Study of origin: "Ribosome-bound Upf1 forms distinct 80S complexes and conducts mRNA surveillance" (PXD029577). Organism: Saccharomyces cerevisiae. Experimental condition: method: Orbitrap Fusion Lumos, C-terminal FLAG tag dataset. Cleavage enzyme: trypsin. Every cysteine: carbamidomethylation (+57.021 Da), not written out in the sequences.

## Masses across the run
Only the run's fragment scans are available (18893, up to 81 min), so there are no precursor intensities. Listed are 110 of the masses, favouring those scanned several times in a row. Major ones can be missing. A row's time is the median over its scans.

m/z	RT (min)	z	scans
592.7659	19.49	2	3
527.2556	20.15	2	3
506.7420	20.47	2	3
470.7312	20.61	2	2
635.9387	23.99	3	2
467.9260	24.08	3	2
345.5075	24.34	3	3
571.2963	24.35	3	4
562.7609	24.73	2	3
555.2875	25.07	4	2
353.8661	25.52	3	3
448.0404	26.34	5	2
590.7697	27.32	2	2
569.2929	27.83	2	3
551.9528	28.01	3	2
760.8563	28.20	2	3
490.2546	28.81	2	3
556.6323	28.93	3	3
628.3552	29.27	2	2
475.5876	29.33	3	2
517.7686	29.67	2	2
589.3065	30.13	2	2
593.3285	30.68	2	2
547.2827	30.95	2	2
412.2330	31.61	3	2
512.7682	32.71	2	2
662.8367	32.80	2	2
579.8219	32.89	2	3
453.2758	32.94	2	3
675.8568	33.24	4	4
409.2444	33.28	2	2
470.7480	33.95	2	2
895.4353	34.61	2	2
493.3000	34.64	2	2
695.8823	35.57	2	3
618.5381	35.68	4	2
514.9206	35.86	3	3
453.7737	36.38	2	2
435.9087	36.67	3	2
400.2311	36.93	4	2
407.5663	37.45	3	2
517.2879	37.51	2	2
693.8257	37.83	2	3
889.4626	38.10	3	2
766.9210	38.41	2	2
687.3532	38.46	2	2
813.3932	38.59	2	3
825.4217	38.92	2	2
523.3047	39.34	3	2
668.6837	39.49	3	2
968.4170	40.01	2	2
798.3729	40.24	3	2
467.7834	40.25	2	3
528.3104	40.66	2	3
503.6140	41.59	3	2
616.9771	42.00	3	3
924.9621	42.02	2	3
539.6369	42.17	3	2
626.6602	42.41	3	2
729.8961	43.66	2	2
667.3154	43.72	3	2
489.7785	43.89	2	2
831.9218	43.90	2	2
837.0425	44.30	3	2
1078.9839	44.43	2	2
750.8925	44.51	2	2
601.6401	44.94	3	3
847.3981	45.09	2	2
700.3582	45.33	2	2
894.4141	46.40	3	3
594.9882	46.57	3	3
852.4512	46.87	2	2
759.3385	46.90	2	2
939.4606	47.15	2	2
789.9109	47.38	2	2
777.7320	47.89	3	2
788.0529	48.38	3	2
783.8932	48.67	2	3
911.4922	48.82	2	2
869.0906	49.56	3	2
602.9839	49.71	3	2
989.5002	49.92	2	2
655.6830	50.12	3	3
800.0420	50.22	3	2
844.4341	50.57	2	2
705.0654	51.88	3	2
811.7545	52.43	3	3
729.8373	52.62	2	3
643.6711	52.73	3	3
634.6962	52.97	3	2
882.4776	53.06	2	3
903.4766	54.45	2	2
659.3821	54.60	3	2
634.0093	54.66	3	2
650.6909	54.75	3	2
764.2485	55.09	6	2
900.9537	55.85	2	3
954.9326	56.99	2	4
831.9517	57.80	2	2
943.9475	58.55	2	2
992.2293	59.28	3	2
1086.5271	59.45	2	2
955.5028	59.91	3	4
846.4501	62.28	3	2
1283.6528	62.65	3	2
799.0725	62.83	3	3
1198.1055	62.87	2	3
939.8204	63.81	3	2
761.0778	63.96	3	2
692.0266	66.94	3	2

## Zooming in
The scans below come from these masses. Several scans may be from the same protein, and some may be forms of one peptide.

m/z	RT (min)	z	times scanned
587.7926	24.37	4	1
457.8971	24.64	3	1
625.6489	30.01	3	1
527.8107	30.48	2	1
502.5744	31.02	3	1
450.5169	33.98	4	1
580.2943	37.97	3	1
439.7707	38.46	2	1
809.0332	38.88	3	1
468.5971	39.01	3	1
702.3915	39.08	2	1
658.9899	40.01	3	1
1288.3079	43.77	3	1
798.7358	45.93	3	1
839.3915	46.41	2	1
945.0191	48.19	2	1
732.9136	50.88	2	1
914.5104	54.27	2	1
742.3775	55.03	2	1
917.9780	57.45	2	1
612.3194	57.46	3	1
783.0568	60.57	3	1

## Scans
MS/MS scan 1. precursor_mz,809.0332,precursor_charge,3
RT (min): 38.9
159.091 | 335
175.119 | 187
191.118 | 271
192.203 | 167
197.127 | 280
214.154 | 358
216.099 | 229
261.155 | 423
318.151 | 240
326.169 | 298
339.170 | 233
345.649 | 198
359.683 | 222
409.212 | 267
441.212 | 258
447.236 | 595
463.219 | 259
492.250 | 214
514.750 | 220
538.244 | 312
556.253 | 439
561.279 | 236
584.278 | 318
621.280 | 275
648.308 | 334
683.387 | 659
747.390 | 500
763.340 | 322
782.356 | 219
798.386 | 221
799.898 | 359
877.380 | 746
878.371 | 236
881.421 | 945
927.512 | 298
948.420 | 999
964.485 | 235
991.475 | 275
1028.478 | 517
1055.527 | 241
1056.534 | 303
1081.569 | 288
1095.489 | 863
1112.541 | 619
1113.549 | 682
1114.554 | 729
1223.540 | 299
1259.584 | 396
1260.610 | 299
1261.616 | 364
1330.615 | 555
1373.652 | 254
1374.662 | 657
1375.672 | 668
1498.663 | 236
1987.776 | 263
Proposed sequence: M[Oxidation]GLTHPEVFSSGAFANDSNWNK
Assignment confidence: 99%
Matched peaks: Imm-W 159.09, int. SGA 216.10, y2 261.16, b3 318.15, b8^2 441.21, y3 447.24, int. EVFS 463.22, b9^2 514.75, b5-H2O 538.24, b5 556.25, y4 561.28, b12-H2O^2 621.28, y5 648.31, y6 763.34, b7 782.36, y7 877.38, y16-NH3^2 878.37, b8 881.42, y8 948.42, b9-CH4SO 964.49, b9 1028.48, y9 1095.49, y11 1223.54, b12 1259.58, b13 1330.62

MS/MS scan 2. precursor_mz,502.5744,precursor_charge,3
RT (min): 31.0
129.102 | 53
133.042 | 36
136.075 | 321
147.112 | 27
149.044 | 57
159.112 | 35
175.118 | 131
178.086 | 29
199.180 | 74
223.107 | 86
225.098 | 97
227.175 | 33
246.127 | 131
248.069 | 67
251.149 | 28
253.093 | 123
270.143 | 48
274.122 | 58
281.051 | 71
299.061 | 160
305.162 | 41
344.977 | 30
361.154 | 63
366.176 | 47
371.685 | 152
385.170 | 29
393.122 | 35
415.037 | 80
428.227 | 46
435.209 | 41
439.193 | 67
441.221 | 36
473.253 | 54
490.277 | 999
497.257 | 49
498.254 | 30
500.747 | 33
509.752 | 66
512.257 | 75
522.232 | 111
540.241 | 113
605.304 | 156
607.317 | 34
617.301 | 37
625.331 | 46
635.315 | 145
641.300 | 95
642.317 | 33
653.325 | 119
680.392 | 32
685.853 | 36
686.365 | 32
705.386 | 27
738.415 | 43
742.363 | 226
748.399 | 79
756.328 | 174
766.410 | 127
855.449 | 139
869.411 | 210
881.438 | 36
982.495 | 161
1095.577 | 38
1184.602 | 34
Proposed sequence: YSCIILDEAHER
Assignment confidence: 99%
Matched peaks: Imm-C(cam) 133.04, Imm-Y 136.08, y1 175.12, a2 223.11, int. SCI 361.15, b3-H2O 393.12, y7^2 435.21, y3 441.22, y4 512.26, y5 641.30, y6 756.33, y7 869.41, y8 982.50, y9 1095.58

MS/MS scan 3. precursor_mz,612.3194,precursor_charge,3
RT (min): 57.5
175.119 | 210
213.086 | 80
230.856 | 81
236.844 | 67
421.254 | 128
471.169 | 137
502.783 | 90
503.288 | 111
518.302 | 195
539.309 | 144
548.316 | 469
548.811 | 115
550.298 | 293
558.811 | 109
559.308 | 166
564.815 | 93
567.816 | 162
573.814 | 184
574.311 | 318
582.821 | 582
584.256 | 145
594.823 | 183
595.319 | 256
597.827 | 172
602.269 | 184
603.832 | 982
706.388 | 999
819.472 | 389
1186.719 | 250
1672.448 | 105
Proposed sequence: ETEELISDVLGVEVFR
Assignment confidence: 90%
Matched peaks: y1 175.12, b2-H2O 213.09, y3 421.25, b4-H2O 471.17, y4 550.30, b5-H2O 584.26, b5 602.27, y6 706.39, y7 819.47

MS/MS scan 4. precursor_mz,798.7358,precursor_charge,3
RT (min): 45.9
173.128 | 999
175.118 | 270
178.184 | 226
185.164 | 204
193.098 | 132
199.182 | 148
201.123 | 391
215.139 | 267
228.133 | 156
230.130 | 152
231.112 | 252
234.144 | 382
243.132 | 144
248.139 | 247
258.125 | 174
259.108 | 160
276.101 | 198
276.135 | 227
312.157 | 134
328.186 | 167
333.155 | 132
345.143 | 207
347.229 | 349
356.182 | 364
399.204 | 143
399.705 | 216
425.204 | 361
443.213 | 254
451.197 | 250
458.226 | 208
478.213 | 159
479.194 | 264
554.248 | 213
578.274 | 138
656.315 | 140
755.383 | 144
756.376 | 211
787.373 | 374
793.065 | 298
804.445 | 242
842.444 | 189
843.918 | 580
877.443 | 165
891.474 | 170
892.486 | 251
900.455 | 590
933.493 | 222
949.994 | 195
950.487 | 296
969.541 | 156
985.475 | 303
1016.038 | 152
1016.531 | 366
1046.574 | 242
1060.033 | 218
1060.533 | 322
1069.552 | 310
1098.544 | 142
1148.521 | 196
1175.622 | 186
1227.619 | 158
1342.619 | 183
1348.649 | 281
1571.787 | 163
Proposed sequence: QFGYVILTTSAGIMDHEEARR
Assignment confidence: 90%
Matched peaks: y1 175.12, a2 248.14, b2-H2O 258.13, b2-NH3 259.11, b2 276.14, b3 333.16, y6^2 399.20, b4-H2O 478.21, b4-NH3 479.19, y14^2 787.37, prec-NH3^3 793.07, y15^2 843.92, y16^2 900.46, y17^2 949.99, y19^2 1060.03, y19^2 13C 1060.53

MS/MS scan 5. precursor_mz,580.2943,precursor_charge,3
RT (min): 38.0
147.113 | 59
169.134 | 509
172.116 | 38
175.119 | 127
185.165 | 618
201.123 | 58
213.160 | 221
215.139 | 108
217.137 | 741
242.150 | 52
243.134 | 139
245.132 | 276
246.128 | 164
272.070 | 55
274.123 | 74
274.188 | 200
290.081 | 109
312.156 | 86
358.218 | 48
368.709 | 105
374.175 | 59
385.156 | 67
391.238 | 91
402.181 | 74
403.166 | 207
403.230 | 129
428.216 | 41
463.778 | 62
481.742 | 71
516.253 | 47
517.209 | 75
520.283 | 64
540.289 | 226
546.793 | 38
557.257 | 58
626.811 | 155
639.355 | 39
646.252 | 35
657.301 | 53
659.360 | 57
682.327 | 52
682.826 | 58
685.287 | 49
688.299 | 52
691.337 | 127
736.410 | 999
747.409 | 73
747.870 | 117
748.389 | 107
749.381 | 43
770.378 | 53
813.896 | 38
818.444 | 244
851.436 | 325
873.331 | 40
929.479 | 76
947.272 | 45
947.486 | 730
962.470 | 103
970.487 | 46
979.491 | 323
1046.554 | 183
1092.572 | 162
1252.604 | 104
Proposed sequence: IMLECLQDPVHEVR
Assignment confidence: 99%
Matched peaks: y1 175.12, int. LE-CO 215.14, a2 217.14, int. LQ 242.15, int. LE 243.13, b2 245.13, int. CL-CO 246.13, int. EC-H2O 272.07, int. CL 274.12, y2 274.19, int. EC 290.08, int. DPV 312.16, b3 358.22, y6^2 368.71, int. MLE 374.18, int. LEC-H2O 385.16, int. CLQ 402.18, int. LEC 403.17, y3 403.23, y8-NH3^2 481.74, int. CLQD 517.21, y4 540.29, y9^2 546.79, y10^2 626.81, y5 639.36, y11-H2O^2 682.33, y11-H2O^2 13C 682.83, y6 736.41, y12^2 747.87, y7 851.44, y8-NH3 962.47, y8 979.49, y9 1092.57, y10 1252.60

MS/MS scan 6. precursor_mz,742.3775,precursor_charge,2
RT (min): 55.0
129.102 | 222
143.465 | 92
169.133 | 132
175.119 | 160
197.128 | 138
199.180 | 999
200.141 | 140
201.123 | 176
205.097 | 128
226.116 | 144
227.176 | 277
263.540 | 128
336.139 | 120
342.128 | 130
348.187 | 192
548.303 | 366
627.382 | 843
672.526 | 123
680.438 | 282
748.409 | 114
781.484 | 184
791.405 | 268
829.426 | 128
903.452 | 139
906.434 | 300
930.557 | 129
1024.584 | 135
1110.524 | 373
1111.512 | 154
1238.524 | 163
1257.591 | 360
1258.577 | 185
Proposed sequence: LIFGFDGWSLNSK
Assignment confidence: 90%
Matched peaks: y1-H2O 129.10, a2 199.18, int. SL 201.12, int. FG 205.10, b2 227.18, y3 348.19, y5 548.30, y7 791.41, y8 906.43, y10 1110.52, y11 1257.59

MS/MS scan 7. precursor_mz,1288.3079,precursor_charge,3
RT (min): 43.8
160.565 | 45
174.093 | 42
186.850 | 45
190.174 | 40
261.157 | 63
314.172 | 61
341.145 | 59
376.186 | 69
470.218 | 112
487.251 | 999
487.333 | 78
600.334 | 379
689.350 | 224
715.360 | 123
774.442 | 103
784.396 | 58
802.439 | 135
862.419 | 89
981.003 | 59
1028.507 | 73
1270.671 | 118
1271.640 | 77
Proposed sequence: SNLSSTVLELKKLGIDDLVHFDFM[Oxidation]DPPAPETMMR
Assignment confidence: 25%
Competing matches: SNLSSTVLELKKLGIDDLVHFDFMDPPAPETM[Oxidation]MR (15%); SNLSSTVLELKKLGIDDLVHFDFMDPPAPETMM[Oxidation]R (15%)
Too few site-determining ions to place the modification firmly.
Matched peaks under the best match: b7 689.35, b8 802.44

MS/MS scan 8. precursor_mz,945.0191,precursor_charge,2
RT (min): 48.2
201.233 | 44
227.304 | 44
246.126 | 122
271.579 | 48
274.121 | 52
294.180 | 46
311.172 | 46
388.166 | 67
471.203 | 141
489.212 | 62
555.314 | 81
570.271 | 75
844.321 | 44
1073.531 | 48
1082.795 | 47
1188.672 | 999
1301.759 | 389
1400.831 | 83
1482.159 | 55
Proposed sequence: CINTVIPLQTQSFIVR
Assignment confidence: 90%
Matched peaks: a2 246.13, b2 274.12, b3 388.17, b4-H2O 471.20, b4 489.21, b5-H2O 570.27, y10 1188.67, y11 1301.76, y12 1400.83

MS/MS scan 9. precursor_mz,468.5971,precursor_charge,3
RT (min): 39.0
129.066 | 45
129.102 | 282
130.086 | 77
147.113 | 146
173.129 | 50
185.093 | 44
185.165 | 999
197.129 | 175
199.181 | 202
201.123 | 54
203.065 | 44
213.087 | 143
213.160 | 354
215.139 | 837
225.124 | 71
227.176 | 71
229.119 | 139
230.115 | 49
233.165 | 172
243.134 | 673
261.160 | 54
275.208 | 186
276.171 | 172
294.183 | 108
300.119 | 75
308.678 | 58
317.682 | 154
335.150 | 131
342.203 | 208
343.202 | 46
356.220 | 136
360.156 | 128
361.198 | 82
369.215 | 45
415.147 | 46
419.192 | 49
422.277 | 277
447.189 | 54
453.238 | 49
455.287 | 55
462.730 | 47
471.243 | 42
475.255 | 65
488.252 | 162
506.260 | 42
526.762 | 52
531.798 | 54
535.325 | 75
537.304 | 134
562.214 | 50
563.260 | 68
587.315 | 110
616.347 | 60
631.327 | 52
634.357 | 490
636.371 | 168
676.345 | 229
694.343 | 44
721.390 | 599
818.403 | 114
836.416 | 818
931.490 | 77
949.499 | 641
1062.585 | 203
Proposed sequence: VLELLDSPDFKK
Assignment confidence: 99%
Matched peaks: y1-H2O 129.10, y1-NH3 130.09, y1 147.11, int. SP 185.09, a2 185.17, int. LL-CO 199.18, int. LD-CO 201.12, int. DS 203.07, int. PD 213.09, b2 213.16, int. LE-CO 215.14, int. LE-H2O 225.12, int. LL 227.18, int. LD 229.12, int. LE 243.13, y2 275.21, int. FK 276.17, int. DSP 300.12, y5-H2O^2 308.68, y5^2 317.68, b3 342.20, int. LEL 356.22, int. PDF 360.16, y6^2 361.20, int. DSPD 415.15, y3 422.28, int. SPDF 447.19, b4 455.29, int. ELLD 471.24, y8^2 475.26, int. PDFK 488.25, y9^2 531.80, y4 537.30, y10-H2O^2 587.32, y5-H2O 616.35, y5 634.36, y6 721.39, y7-H2O 818.40, y7 836.42, y8-H2O 931.49, y8 949.50, y9 1062.59

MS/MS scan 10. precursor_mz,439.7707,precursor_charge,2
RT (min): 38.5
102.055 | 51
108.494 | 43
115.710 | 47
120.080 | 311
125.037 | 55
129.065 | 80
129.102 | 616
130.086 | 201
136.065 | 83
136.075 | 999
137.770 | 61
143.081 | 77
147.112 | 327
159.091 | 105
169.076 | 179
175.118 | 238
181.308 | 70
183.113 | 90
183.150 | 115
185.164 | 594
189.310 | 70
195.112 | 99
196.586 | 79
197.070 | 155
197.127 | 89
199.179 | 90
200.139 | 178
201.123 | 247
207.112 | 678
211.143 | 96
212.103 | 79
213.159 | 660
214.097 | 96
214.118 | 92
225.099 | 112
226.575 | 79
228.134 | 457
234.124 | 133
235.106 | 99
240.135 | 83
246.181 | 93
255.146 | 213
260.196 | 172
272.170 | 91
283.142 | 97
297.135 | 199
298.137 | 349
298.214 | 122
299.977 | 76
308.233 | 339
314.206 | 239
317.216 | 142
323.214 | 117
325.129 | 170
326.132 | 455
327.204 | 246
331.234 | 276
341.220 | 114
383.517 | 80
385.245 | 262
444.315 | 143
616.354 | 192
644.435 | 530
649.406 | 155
Proposed sequence: AYSLLAIK
Assignment confidence: 99%
Matched peaks: y1-H2O 129.10, y1-NH3 130.09, Imm-Y 136.08, y1 147.11, a2 207.11, b2 235.11, y2 260.20, int. LLA 298.21, y3-NH3 314.21, y3 331.23, int. SLLA 385.25, y4 444.32, y6 644.44

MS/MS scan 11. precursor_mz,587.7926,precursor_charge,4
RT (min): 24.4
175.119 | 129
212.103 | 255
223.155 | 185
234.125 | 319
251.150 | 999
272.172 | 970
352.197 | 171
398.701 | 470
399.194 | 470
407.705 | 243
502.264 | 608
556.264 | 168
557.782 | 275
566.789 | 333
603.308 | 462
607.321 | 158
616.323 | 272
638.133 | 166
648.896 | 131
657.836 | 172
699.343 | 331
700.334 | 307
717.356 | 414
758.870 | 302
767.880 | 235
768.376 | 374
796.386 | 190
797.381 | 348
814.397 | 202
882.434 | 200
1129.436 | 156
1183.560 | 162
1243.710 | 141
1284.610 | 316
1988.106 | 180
Proposed sequence: LHTGGISTHVEVTSDPNTTEPR
Assignment confidence: 90%
Matched peaks: y1 175.12, int. PN 212.10, a2 223.16, b2 251.15, y2 272.17, b3 352.20, y7-H2O^2 398.70, y7-NH3^2 399.19, y7^2 407.71, y4 502.26, b11-H2O^2 557.78, b11^2 566.79, y5 603.31, b12-H2O^2 607.32, b12^2 616.32, b13-H2O^2 657.84, y6-H2O 699.34, y6-NH3 700.33, y6 717.36, b15-H2O^2 758.87, b15^2 767.88, b15^2 13C 768.38, y7-H2O 796.39, y7-NH3 797.38, y7 814.40

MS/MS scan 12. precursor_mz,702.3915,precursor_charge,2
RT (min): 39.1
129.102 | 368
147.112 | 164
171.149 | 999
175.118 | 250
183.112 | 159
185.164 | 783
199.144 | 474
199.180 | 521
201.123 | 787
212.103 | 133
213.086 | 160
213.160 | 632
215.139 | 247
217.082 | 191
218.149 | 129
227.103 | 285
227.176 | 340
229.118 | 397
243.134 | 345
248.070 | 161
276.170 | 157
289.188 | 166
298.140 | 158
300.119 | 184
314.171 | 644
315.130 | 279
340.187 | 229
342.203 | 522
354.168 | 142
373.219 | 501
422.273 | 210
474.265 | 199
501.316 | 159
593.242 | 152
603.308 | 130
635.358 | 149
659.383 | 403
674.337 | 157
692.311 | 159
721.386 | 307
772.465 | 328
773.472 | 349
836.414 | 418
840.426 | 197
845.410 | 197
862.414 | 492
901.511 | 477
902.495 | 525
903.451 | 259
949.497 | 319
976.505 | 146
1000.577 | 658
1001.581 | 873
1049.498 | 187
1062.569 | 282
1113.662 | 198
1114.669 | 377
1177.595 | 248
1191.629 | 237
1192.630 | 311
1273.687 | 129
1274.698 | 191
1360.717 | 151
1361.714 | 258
Same neutral mass as scan 9, at another charge and at about the same time. Recurring here: that scan's b2, b3, y1, y3, y6, y7, y8 and y9.
Proposed sequence: VLELLDSPDFKK
Assignment confidence: 99%
Matched peaks: y1-H2O 129.10, y1 147.11, a2 185.16, b2 213.16, b3 342.20, y3 422.27, y6 721.39, y7 836.41, y8 949.50, y9 1062.57, y10 1191.63, y10 13C 1192.63

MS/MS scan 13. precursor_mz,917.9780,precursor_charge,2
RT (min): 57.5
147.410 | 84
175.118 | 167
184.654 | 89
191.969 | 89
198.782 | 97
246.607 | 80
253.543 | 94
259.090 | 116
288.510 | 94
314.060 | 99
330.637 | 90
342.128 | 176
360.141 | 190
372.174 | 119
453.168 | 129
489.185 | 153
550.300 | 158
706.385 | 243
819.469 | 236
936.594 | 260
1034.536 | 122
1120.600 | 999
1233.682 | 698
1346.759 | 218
Same neutral mass as scan 3, at another charge and at about the same time. Shared peaks include scan 3's y1, y4, y6 and y7.
Proposed sequence: ETEELISDVLGVEVFR
Assignment confidence: 99%
Matched peaks: y1 175.12, int. EE 259.09, b3-H2O 342.13, b3 360.14, int. EEL 372.17, b4 489.19, y4 550.30, y6 706.39, y7 819.47, y10 1120.60, y11 1233.68, y12 1346.76

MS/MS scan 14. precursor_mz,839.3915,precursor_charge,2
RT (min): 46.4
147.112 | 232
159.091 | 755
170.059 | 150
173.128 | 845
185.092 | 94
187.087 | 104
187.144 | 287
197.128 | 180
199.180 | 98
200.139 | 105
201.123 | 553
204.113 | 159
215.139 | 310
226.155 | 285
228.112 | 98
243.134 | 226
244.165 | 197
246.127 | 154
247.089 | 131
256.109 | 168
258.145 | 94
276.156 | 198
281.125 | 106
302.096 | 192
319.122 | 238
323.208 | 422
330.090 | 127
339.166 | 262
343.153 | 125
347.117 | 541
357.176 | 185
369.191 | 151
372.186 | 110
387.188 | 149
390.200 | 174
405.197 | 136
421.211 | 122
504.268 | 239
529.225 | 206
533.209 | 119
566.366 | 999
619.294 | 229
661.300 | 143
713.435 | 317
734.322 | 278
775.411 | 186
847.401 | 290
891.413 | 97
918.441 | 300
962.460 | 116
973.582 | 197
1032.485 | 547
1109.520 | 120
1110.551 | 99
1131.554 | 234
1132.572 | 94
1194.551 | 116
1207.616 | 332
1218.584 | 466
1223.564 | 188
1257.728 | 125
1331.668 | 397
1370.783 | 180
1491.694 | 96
Proposed sequence: WCLSVNALDDVEEK
Assignment confidence: 99%
Matched peaks: y1 147.11, Imm-W 159.09, y2-H2O 258.15, y2 276.16, a2 319.12, b2 347.12, int. SVNA 372.19, y3-H2O 387.19, y3 405.20, y4 504.27, b4-H2O 529.23, y5 619.29, y6 734.32, y7 847.40, y8 918.44, y9 1032.49, y10 1131.55, y11 1218.58, y12 1331.67, y13 1491.69

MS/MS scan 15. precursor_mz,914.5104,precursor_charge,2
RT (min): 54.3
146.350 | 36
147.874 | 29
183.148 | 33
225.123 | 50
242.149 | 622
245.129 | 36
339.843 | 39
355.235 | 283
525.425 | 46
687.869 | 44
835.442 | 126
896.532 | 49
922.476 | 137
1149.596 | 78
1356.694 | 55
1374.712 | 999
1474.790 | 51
Proposed sequence: IQLVPQNISPWTYLR
Assignment confidence: 90%
Matched peaks: b2-NH3 225.12, b2 242.15, b3 355.24, y11^2 687.87, y6 835.44, y7 922.48, y9 1149.60, y11-H2O 1356.69, y11 1374.71

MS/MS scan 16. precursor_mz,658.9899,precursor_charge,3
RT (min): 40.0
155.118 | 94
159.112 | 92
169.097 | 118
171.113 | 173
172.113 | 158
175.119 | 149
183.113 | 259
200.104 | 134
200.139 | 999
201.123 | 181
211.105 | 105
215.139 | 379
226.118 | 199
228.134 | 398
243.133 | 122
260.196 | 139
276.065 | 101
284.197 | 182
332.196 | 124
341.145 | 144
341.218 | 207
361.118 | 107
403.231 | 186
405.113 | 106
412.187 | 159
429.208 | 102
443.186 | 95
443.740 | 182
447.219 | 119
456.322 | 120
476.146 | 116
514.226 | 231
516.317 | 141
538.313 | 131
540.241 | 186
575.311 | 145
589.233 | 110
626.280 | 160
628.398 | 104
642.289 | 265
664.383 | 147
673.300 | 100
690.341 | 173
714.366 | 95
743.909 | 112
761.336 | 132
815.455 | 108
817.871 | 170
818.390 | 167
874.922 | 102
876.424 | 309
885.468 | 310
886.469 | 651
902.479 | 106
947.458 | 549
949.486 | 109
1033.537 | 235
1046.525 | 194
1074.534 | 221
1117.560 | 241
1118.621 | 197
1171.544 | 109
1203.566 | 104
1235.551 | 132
Proposed sequence: NLILDCEAVAWDKDQGK
Assignment confidence: 99%
Matched peaks: a2 200.14, b2-NH3 211.11, b2 228.13, y3 332.20, b3 341.22, int. CEA 361.12, y4-H2O 429.21, y4 447.22, int. DCEA 476.15, y5 575.31, y6 690.34, y13^2 761.34, y14^2 817.87, y7 876.42, y8 947.46, y9 1046.53, y10 1117.56

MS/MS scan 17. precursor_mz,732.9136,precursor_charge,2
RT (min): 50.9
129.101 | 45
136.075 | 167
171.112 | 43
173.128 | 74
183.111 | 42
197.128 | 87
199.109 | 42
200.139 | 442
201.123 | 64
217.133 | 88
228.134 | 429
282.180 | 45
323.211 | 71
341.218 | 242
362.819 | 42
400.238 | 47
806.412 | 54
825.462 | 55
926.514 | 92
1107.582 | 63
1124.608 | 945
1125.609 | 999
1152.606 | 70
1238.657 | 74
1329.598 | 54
Proposed sequence: NLIPTTYLFINR
Assignment confidence: 90%
Matched peaks: Imm-Y 136.08, int. PT-CO 171.11, int. PT 199.11, a2 200.14, b2 228.13, b3-H2O 323.21, b3 341.22, y6 825.46, y7 926.51, y9-NH3 1107.58, y9 1124.61, y9 13C 1125.61

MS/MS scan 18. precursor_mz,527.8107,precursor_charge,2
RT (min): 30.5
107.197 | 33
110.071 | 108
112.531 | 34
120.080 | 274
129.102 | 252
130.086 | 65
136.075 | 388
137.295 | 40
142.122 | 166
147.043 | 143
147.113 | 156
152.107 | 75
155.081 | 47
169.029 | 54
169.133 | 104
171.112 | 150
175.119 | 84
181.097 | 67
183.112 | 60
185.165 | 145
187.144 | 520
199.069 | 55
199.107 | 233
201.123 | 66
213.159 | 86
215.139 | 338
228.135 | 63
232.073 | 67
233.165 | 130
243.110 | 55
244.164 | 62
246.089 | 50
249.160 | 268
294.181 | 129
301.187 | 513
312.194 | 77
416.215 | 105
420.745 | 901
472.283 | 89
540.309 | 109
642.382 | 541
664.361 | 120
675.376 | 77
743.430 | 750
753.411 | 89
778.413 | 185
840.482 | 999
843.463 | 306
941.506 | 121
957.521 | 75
Proposed sequence: LTPTIIDGPK
Assignment confidence: 99%
Matched peaks: y1-H2O 129.10, y1-NH3 130.09, y1 147.11, int. GP 155.08, int. TP-CO 171.11, int. TP-H2O 181.10, a2 187.14, int. TP 199.11, b2 215.14, y2 244.16, b3-H2O 294.18, y3 301.19, b3 312.19, y4 416.22, y8^2 420.75, y6 642.38, y7 743.43, y8 840.48

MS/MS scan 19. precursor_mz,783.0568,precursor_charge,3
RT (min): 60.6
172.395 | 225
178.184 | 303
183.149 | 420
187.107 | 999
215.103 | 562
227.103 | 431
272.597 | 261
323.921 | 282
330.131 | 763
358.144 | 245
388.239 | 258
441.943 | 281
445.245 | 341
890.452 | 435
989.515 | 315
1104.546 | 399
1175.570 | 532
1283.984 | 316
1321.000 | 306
Proposed sequence: DVDVGEPIAYIADVDDDLATIK
Assignment confidence: 90%
Matched peaks: a2 187.11, b2 215.10, int. EP 227.10, b3 330.13, int. PIAY 445.25, y8 890.45, y9 989.52, y10 1104.55, y11 1175.57

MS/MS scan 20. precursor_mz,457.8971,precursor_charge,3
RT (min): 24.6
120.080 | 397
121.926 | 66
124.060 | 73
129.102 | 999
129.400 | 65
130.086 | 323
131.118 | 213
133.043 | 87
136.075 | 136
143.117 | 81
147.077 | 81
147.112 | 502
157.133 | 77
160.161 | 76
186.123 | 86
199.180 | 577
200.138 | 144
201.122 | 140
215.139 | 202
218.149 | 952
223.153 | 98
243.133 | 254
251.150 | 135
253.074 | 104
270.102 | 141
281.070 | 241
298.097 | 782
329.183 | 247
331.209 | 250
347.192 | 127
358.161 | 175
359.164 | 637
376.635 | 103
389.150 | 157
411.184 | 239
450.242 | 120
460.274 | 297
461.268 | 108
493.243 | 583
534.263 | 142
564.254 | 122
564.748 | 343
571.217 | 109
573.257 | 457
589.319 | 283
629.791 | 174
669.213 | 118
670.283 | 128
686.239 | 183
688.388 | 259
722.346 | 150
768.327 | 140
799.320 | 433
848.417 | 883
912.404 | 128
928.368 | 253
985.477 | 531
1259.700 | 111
Proposed sequence: ILCHCVELEAK
Assignment confidence: 99%
Matched peaks: y1-H2O 129.10, y1-NH3 130.09, Imm-C(cam) 133.04, y1 147.11, a2 199.18, y2-H2O 200.14, y2-NH3 201.12, int. EL-CO 215.14, y2 218.15, int. EL 243.13, int. CH-CO 270.10, int. CH 298.10, y3-H2O 329.18, y3 347.19, int. CVE 389.15, y4 460.27, y8^2 493.24, y9-H2O^2 564.25, y9-NH3^2 564.75, y9^2 573.26, y5 589.32, y6 688.39, y7 848.42, b7 912.40, y8 985.48

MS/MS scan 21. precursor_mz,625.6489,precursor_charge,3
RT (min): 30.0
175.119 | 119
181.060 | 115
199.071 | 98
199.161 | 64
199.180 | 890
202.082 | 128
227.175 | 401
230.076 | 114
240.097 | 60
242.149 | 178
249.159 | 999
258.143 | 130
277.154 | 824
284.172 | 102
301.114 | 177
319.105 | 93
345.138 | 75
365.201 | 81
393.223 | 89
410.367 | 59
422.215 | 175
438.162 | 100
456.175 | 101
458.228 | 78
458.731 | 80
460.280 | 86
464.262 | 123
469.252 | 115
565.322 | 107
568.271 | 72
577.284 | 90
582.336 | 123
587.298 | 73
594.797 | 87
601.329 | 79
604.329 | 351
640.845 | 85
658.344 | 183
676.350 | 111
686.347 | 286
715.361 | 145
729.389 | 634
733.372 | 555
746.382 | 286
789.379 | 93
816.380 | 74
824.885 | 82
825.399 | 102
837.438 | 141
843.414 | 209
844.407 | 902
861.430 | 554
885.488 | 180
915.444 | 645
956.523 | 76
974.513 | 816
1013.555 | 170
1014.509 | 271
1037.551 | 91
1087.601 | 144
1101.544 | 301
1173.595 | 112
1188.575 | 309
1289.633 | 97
Proposed sequence: LLASSNTSSVADAGHAFAR
Assignment confidence: 99%
Matched peaks: y1 175.12, a2 199.18, int. SN 202.08, b2 227.18, int. SVA 258.14, y3 393.22, y9^2 458.23, y9^2 13C 458.73, y4 464.26, y12^2 594.80, y5 601.33, y6 658.34, y7 729.39, y16^2 789.38, y17-NH3^2 816.38, y17^2 824.89, b9-H2O 843.41, y8 844.41, b9 861.43, y9 915.44, y10 1014.51, y11 1101.54, y12 1188.58, y13 1289.63

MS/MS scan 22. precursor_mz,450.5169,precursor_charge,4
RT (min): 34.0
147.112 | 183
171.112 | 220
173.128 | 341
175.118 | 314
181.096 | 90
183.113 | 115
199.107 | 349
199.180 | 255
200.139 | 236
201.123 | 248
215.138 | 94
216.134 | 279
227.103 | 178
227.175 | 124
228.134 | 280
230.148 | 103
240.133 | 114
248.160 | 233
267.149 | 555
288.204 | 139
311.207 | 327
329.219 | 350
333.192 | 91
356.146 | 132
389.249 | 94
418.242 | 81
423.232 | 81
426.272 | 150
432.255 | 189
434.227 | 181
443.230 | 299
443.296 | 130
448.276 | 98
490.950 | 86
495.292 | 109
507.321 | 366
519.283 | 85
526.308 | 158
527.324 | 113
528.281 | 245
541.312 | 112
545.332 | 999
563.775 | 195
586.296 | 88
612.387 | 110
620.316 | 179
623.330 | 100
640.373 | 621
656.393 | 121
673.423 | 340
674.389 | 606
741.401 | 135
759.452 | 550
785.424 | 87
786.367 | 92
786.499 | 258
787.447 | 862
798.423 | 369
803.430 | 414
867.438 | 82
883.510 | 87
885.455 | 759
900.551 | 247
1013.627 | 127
Proposed sequence: SKLPCSILNIKPTVTK
Assignment confidence: 99%
Matched peaks: y1 147.11, b2-NH3 199.11, b2 216.13, y2-H2O 230.15, y2 248.16, b3-H2O 311.21, b3 329.22, b4 426.27, y4 448.28, y13^3 490.95, y9^2 507.32, y5-H2O 527.32, y5 545.33, b5 586.30, y6-NH3 656.39, y6 673.42, y7 786.50, y8-NH3 883.51, y8 900.55, y9 1013.63

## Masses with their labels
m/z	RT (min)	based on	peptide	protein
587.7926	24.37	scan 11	LHTGGISTHVEVTSDPNTTEPR	CYM1
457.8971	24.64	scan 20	ILCHCVELEAK	KAP104
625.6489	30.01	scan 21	LLASSNTSSVADAGHAFAR	CYM1
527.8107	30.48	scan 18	LTPTIIDGPK	CDC9
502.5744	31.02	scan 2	YSCIILDEAHER	PRP43
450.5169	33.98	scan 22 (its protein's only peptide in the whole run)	SKLPCSILNIKPTVTK	YPR147C (rests on one peptide)
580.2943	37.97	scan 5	IMLECLQDPVHEVR	KAP104
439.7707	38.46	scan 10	AYSLLAIK	RAM2
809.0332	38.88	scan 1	M[Oxidation]GLTHPEVFSSGAFANDSNWNK	KAP104
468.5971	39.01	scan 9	VLELLDSPDFKK	RSM10
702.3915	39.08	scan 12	VLELLDSPDFKK	RSM10
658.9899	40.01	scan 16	NLILDCEAVAWDKDQGK	CDC9
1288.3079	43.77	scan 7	SNLSSTVLELKKLGIDDLVHFDFM[Oxidation]DPPAPETMMR (only a guess)	PRP43, if the peptide is right
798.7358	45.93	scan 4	QFGYVILTTSAGIMDHEEARR	RPS22A (or a close relative)
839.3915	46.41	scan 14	WCLSVNALDDVEEK	KAP104
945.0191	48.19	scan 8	CINTVIPLQTQSFIVR	KAP104
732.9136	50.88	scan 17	NLIPTTYLFINR	CDC9
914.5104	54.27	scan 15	IQLVPQNISPWTYLR	RAM2
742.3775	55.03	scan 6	LIFGFDGWSLNSK	CYM1
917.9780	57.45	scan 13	ETEELISDVLGVEVFR	TIF6
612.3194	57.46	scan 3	ETEELISDVLGVEVFR	TIF6
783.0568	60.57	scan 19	DVDVGEPIAYIADVDDDLATIK	PDX1

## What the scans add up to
- Scans 1, 5, 8, 14 and 20: 5 peptides of Importin subunit beta-2 (KAP104, P38217). These scans cover residues 216-231, 637-647, 697-710 and 809-844 of its 918 residues.
- Scans 6, 11 and 21: 3 peptides of Presequence protease, mitochondrial (CYM1, P32898). These scans cover residues 612-646 and 676-694 of its 989 residues.
- Scans 10 and 15: 2 peptides of Protein farnesyltransferase/geranylgeranyltransferase type-1 subunit alpha (RAM2, P29703). These scans cover residues 211-225 and 292-299 of its 316 residues.
- Scans 16, 17 and 18: 3 peptides of DNA ligase 1 (CDC9, P04819). These scans cover residues 185-196, 466-482 and 664-673 of its 755 residues.